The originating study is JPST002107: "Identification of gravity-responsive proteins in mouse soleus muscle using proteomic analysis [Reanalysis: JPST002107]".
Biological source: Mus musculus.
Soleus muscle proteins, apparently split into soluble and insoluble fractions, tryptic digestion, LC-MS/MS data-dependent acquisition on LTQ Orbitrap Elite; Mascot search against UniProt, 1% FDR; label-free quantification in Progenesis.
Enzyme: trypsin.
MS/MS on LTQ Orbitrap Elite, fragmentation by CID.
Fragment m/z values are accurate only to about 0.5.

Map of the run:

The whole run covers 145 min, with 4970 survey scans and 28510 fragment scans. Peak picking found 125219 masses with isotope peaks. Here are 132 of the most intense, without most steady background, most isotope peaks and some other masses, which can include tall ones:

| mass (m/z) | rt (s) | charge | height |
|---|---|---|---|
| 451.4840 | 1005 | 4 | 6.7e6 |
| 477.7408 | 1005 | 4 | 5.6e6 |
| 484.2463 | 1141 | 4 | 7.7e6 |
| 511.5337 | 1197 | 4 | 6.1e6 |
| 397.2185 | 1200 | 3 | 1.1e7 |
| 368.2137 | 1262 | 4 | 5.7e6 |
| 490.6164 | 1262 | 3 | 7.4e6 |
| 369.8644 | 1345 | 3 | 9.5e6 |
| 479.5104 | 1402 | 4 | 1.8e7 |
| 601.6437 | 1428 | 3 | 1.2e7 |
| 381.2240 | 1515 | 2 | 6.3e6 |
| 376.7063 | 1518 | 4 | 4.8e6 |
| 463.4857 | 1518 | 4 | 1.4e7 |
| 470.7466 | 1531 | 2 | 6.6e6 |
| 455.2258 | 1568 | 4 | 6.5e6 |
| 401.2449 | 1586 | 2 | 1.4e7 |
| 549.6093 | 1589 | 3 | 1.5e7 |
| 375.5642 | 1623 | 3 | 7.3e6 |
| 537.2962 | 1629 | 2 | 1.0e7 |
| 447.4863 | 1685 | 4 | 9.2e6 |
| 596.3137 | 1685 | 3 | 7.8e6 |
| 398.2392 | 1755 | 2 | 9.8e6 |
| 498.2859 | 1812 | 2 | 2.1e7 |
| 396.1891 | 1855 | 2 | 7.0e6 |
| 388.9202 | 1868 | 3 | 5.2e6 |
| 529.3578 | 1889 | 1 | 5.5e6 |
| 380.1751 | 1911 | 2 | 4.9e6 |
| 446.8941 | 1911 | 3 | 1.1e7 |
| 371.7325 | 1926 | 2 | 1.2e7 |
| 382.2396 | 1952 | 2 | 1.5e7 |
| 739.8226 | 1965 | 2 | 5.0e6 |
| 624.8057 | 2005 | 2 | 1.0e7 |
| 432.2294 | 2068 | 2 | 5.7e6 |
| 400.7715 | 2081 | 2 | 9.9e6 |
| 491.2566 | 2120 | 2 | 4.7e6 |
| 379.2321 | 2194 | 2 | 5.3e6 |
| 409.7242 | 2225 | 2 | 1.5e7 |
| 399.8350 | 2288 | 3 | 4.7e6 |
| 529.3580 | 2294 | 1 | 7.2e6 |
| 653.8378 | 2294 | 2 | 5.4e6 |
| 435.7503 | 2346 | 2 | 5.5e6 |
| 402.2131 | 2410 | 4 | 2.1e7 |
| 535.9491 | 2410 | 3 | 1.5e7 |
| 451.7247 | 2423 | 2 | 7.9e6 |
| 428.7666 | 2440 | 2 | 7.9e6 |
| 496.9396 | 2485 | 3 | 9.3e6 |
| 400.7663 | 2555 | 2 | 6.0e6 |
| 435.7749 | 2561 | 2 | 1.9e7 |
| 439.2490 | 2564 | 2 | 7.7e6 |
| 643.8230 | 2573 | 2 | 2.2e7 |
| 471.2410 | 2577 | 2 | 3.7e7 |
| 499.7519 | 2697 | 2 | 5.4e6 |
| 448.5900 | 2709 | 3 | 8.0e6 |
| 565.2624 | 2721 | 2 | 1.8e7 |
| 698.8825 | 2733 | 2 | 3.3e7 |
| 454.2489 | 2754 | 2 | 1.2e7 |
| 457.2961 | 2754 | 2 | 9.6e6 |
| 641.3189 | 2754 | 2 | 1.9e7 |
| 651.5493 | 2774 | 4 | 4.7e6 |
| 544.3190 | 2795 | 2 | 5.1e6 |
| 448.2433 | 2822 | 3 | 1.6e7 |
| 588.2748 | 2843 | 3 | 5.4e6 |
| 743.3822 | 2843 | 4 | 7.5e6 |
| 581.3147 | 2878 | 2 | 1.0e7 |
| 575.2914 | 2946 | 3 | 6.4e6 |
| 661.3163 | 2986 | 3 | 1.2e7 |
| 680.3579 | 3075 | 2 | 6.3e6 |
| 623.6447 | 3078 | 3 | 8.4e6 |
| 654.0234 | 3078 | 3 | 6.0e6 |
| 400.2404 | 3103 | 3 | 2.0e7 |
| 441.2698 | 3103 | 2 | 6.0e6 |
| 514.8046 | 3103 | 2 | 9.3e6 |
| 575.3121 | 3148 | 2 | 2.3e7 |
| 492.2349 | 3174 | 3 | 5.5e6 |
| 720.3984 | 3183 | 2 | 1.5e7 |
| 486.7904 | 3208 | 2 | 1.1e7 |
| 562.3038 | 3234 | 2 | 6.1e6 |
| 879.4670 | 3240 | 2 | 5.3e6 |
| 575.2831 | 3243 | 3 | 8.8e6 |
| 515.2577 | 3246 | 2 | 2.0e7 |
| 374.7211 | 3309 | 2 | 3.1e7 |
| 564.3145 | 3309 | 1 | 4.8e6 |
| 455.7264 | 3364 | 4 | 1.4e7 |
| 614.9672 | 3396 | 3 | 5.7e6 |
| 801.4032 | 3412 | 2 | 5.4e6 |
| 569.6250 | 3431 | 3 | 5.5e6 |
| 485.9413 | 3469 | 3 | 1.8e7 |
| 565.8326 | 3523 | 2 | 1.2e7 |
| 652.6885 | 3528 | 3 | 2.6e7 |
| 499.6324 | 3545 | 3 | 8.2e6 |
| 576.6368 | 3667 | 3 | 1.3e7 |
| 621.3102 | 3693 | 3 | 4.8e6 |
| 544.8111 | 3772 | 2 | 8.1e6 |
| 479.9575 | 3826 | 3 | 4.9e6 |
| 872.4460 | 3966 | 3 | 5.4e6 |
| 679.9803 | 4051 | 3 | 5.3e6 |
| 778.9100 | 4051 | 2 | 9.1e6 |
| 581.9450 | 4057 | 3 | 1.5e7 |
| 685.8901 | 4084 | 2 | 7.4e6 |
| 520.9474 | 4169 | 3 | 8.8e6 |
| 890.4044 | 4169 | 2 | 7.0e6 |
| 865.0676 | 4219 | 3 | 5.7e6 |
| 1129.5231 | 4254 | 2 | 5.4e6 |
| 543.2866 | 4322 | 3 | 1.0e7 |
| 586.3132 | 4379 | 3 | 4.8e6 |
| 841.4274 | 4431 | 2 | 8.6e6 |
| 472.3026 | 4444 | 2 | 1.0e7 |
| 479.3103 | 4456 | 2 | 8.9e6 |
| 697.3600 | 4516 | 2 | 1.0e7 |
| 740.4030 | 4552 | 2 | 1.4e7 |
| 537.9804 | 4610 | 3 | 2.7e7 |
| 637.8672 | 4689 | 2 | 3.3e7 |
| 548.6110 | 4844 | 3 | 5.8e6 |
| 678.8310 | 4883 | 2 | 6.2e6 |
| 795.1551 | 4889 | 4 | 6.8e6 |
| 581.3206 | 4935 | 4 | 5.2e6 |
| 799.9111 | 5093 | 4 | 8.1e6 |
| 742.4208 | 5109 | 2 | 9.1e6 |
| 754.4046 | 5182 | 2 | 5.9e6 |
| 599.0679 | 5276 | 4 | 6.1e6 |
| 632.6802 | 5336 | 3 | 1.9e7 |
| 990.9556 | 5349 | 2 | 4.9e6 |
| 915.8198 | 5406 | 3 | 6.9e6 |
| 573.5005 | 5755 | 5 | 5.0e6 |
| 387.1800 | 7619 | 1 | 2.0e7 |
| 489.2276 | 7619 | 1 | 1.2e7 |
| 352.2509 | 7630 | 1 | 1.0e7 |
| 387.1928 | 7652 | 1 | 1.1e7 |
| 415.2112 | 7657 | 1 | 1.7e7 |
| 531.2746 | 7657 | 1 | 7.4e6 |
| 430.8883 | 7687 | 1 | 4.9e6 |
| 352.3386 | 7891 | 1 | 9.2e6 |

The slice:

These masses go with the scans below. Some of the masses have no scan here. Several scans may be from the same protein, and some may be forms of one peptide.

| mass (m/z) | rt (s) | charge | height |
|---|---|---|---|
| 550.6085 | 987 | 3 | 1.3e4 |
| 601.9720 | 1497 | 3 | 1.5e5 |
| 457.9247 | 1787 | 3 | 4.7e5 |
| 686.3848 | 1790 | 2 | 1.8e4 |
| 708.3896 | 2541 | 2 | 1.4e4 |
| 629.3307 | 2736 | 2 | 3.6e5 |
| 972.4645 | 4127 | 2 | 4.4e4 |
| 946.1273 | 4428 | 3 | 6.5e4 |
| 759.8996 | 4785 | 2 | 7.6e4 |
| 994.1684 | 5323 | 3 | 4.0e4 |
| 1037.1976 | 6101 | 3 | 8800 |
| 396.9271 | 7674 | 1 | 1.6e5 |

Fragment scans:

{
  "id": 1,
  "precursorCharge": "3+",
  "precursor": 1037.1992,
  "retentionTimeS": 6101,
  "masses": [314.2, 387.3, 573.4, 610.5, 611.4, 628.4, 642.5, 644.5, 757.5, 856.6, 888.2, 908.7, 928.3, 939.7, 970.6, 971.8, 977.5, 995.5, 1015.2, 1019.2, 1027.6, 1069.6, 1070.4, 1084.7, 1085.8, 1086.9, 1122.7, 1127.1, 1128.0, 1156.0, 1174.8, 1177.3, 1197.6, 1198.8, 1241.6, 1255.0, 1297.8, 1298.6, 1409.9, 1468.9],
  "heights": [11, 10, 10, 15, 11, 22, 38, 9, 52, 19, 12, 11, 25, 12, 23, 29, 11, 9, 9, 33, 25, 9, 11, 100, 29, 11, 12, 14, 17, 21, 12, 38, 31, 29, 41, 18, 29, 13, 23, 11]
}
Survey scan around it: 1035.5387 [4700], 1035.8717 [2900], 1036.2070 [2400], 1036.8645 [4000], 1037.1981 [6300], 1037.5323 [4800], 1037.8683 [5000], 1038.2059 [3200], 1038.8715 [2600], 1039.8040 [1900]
Interpretation: GDITKLEVDAIVNAANSSLLGGGGVDGC[Carbamidomethyl]IHR via the M+1 peak
Assignment confidence: fairly confident, 90%
From: ADP-ribose glycohydrolase MACROD1 (Macrod1, Q922B1)
Matched peaks:
ion	m/z
y5	642.5
y9	970.6
y10	1027.6
y11	1084.7
y12	1197.6
y19^2	928.3
y20^2	977.5
y22^2	1069.6
y26^2	1297.8
y29^2	1468.9
b4	387.3
b6	628.4
b9	971.8
b12	1255.0
b22^2	1070.4
b6-18	610.5
y6 or b7	757.5
y23^2 or b24^2	1127.1
y11+i	1085.8
y12+i	1198.8

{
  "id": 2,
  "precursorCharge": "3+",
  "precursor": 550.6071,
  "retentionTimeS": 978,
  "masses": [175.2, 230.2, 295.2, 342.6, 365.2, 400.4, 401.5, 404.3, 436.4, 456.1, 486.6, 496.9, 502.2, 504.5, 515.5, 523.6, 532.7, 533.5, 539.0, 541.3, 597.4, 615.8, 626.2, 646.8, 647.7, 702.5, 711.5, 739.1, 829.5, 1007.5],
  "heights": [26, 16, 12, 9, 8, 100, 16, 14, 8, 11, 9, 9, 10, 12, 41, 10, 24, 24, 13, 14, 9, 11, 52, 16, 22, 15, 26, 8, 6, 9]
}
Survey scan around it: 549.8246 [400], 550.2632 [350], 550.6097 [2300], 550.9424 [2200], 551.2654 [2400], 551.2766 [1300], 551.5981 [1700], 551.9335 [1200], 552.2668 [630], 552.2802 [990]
Interpretation: TQQHYYEK[Carbamidomethyl]DPKR
Assignment confidence: tentative, 40%
Other contenders: TQQHYYE[Carbamidomethyl]KDPKR - doubtful, 35%; TQQH[Carbamidomethyl]YYEKDPKR - doubtful, 10%
From: Glycogen phosphorylase, muscle form (Pygm, Q9WUB3)
Matched peaks for the leading candidate:
ion	m/z
y1	175.2
y3	400.4
y4	515.5
y6	829.5
y7^2	496.9
y9^2	646.8
b2	230.2
b9^2	626.2
y3+i	401.5

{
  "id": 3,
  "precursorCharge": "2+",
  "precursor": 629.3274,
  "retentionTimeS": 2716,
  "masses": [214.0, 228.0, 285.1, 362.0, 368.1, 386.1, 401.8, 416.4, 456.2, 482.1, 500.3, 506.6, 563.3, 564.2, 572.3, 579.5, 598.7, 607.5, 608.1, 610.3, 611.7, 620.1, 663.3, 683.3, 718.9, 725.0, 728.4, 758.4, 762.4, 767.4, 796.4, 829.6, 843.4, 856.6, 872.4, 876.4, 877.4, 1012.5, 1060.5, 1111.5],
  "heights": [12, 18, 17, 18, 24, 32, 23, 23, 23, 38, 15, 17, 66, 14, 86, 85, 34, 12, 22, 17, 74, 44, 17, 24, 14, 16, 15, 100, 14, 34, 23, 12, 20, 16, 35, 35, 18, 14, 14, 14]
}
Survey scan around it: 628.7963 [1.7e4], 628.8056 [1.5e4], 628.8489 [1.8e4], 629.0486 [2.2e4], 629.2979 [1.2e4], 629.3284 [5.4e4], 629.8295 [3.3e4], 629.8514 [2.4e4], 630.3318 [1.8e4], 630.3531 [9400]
Interpretation: [Carbamyl]-ALGTNPTNAEVK
Assignment confidence: fairly confident, 90%
From: Myosin light chain 1/3, skeletal muscle isoform (Myl1, P05977)
Matched peaks:
ion	m/z
y7	758.4
y8	872.4
y11^2	572.3
b2	228.0
b3	285.1
b4	386.1
b5	500.3
b10	1012.5
b11	1111.5
b4-18	368.1
b5-18	482.1
p-18^2	620.1

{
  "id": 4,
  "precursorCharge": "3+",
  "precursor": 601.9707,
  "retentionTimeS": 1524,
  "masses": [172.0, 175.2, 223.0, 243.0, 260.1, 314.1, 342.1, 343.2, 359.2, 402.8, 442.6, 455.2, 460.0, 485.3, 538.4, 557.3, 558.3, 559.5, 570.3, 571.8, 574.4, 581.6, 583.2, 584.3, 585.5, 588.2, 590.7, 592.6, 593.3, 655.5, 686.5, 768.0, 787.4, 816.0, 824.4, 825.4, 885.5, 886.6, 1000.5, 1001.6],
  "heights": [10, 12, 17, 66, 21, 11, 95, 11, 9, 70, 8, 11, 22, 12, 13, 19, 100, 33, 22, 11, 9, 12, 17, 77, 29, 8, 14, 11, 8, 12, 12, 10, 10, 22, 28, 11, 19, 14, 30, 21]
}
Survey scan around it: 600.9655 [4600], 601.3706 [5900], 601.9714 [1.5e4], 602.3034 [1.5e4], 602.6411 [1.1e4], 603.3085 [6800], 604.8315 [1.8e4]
Interpretation: KGRGSAEAEDLFSPPSR
Assignment confidence: fairly confident, 85%
From: Testis specific 10 interacting protein (Tsga10ip, A0A494BAR6)
Matched peaks:
ion	m/z
y1	175.2
y3	359.2
y8^2	460.0
b3	342.1
b3^2	172.0
b6	557.3
b7	686.5

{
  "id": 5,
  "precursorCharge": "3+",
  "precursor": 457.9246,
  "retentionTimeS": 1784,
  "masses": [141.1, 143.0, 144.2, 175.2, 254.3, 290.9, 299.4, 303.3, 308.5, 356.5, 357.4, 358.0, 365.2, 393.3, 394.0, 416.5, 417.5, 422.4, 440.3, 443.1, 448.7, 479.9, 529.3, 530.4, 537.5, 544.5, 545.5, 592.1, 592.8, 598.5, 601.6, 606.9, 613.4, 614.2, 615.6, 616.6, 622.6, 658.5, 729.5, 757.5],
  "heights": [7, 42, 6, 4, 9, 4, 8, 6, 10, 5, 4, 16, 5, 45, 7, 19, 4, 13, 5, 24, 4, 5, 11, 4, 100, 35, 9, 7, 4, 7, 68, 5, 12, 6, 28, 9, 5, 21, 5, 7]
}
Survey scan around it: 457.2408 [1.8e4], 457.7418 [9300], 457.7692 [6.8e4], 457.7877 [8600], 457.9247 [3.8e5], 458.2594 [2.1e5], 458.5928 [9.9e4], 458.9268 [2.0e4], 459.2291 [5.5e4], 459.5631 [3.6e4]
Interpretation: GTQLSQVEILQR
Assignment confidence: confident, 99%
From: DNA-binding protein inhibitor ID-3 (Id3, P41133)
Matched peaks:
ion	m/z
y1	175.2
y2	303.3
y3	416.5
y4	529.3
y5	658.5
y6	757.5
y7^2	443.1
b6	615.6
b6^2	308.5
b7^2	358.0
b8^2	422.4
b2-18	141.1
b6-18^2	299.4
y3+i	417.5
y4+i	530.4
b6+i	616.6

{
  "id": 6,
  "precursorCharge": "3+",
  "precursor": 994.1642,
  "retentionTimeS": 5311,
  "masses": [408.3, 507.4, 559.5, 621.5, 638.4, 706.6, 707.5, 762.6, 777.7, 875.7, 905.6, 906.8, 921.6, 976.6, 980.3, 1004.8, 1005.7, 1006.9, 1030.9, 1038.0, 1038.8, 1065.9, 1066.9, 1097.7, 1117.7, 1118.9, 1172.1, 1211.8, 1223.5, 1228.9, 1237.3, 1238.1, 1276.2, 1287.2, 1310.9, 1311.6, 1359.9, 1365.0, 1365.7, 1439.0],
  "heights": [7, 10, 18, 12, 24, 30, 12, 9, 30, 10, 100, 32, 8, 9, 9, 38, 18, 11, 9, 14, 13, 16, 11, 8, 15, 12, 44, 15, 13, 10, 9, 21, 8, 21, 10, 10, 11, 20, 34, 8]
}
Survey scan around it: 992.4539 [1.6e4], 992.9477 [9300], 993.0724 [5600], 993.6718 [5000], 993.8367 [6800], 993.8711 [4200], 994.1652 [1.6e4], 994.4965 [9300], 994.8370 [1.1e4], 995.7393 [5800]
Interpretation: NHGVVMPDANKEN[Deamidated]TLNQLVGAAFGAAGQR
Assignment confidence: tentative, 40%
Other contenders: NHGVVMPDAN[Deamidated]KENTLNQLVGAAFGAAGQR - doubtful, 25%; NHGVVMPDANKENTLN[Deamidated]QLVGAAFGAAGQR - doubtful, 15%; NHGVVMPDANKENTLNQ[Deamidated]LVGAAFGAAGQR - doubtful, 10%
From: Methylmalonate-semialdehyde/malonate-semialdehyde dehydrogenase [acylating], mitochondrial (Aldh6a1, Q9EQ20)
Matched peaks for the leading candidate:
ion	m/z
y6	559.5
y7	706.6
y8	777.7
y10	905.6
y11	1004.8
y12	1117.7
y14	1359.9
y20^2	1030.9
y23^2	1172.1
y24^2	1238.1
y25^2	1287.2
y27^2	1365.7
b4	408.3
b5	507.4
b6	638.4
b9	921.6
b23^2	1211.8
b6-17	621.5
b18-18^2	980.3
y13-17 or y24-18^2	1228.9
y7+i	707.5
y10+i	906.8
y11+i	1005.7
y12+i	1118.9

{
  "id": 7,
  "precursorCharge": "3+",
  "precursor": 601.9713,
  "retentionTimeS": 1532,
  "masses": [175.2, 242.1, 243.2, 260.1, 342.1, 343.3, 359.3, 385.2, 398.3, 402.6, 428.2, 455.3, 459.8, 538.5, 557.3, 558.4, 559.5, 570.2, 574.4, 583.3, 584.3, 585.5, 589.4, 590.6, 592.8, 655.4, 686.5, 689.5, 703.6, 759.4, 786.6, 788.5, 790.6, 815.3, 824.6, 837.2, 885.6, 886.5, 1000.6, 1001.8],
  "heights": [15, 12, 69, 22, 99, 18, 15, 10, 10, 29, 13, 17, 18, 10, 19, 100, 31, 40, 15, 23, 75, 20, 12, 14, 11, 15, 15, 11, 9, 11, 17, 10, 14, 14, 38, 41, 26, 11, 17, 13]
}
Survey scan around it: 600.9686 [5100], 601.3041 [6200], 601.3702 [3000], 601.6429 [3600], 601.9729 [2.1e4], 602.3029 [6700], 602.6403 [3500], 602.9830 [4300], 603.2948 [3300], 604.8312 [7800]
Interpretation: RLQSIGTENTEENRR via the M+1 peak
Assignment confidence: leaning, 75%
Other contenders: KGRGSAEAEDLFSPPSR - doubtful, 15%
From: Fructose-bisphosphate aldolase A (Aldoa, P05064), if the peptide is right
Matched peaks for the leading candidate:
ion	m/z
y1	175.2
y4	574.4
y7^2	459.8
b3	398.3
b4^2	243.2
b6	655.4
b8	885.6
y3-17	428.2
y4-17	557.3
a2	242.1
y10^3 or y6^2	402.6
y12^2 or y5	703.6
b8+i	886.5

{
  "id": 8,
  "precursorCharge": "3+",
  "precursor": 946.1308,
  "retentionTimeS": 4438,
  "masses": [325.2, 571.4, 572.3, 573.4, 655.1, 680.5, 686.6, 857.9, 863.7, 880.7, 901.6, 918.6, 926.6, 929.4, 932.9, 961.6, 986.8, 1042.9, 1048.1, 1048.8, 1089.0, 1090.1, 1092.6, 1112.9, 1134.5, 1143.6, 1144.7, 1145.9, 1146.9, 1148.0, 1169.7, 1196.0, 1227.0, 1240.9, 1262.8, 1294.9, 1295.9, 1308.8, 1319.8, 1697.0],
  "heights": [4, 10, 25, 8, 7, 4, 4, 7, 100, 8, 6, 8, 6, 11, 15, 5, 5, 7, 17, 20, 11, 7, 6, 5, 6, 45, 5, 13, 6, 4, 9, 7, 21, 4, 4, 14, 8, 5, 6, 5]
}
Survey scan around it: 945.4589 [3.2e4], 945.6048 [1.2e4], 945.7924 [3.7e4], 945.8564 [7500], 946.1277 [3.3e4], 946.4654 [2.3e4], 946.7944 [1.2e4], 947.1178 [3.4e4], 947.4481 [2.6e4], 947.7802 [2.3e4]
Interpretation: not identified

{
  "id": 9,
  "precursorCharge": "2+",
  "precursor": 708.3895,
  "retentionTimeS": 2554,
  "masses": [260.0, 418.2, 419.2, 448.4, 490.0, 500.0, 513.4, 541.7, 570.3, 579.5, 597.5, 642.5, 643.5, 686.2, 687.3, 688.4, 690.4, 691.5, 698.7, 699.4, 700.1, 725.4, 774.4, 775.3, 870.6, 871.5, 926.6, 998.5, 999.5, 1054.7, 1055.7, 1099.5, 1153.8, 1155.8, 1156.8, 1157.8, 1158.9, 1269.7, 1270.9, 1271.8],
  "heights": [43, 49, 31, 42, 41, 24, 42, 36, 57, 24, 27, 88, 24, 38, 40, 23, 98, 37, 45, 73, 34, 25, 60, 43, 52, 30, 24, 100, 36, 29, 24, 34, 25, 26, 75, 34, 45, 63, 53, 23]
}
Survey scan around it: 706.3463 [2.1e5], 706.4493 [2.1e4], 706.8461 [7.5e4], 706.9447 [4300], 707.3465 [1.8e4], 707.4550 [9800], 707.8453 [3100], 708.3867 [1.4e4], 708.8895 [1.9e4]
Interpretation: [Carbamidomethyl]-ISVREPMQTGIK
Assignment confidence: leaning, 65%
From: ATP synthase F(1) complex subunit alpha, mitochondrial (Atp5f1a, Q03265), if the peptide is right
Matched peaks:
ion	m/z
y2	260.0
y4	418.2
y7	774.4
y10	1158.9
b4	513.4
b5	642.5
b7	870.6
b8	998.5
b8^2	500.0
b9	1099.5
b11	1269.7
p-18^2	699.4
b5+i	643.5
b7+i	871.5
b8+i	999.5
b11+i	1270.9

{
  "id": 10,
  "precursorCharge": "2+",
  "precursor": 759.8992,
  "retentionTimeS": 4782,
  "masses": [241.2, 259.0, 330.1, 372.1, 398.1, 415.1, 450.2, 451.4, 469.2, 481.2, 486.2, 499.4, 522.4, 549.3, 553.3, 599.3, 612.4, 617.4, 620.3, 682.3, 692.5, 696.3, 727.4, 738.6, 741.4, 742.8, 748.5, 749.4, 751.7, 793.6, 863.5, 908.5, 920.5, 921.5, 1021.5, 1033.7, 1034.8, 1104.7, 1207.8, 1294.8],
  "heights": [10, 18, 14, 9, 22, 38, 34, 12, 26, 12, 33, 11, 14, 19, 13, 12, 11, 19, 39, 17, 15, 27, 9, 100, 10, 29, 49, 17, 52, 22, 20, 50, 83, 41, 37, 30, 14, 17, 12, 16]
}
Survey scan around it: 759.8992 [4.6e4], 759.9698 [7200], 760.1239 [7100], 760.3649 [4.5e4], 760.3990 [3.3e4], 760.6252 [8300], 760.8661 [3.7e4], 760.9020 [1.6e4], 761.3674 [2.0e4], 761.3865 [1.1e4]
Interpretation: [Carbamyl]-IEEALGDKAVFAGR
Assignment confidence: fairly confident, 90%
From: Beta-enolase (Eno3, P21550)
Matched peaks:
ion	m/z
y4	450.2
y5	549.3
y6	620.3
y7	748.5
y8	863.5
y9	920.5
y10	1033.7
y11	1104.7
y12^2	617.4
y13^2	682.3
b3	415.1
b4	486.2
b5	599.3
b3-17	398.1
b4-17	469.2
p-17^2	751.7
y4+i	451.4
y7+i	749.4
y9+i	921.5
y10+i	1034.8

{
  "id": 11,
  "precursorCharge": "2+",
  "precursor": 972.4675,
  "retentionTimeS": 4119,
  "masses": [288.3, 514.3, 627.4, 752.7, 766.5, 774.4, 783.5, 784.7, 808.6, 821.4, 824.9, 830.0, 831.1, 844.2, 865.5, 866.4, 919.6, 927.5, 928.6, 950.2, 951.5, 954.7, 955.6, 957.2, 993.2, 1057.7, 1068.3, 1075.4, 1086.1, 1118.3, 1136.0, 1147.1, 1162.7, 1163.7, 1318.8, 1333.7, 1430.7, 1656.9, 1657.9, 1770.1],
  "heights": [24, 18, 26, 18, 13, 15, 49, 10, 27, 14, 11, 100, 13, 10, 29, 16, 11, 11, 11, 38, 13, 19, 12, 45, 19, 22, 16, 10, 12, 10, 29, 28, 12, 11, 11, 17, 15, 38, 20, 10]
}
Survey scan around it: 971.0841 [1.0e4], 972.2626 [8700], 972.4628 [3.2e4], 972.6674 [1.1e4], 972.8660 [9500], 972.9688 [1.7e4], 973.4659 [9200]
Interpretation: no confident match

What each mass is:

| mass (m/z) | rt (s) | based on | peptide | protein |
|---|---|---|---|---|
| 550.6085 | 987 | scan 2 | TQQHYYEK[Carbamidomethyl]DPKR (site uncertain) | Pygm |
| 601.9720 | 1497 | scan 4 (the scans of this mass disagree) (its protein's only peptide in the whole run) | KGRGSAEAEDLFSPPSR | Tsga10ip (rests on one peptide) |
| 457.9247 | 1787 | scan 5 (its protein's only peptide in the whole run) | GTQLSQVEILQR | Id3 (rests on one peptide) |
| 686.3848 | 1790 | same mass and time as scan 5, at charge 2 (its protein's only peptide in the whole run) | GTQLSQVEILQR | Id3 (rests on one peptide) |
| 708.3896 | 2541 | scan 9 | [Carbamidomethyl]-ISVREPMQTGIK (uncertain) | Atp5f1a, if the peptide is right |
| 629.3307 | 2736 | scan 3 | [Carbamyl]-ALGTNPTNAEVK | Myl1 |
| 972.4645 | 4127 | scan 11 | unknown | - |
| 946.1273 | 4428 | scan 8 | unknown | - |
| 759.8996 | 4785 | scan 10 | [Carbamyl]-IEEALGDKAVFAGR | Eno3 |
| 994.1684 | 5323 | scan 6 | NHGVVMPDANKEN[Deamidated]TLNQLVGAAFGAAGQR (site uncertain) | Aldh6a1 |
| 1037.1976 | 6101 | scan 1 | GDITKLEVDAIVNAANSSLLGGGGVDGC[Carbamidomethyl]IHR via the M+1 peak | Macrod1 |
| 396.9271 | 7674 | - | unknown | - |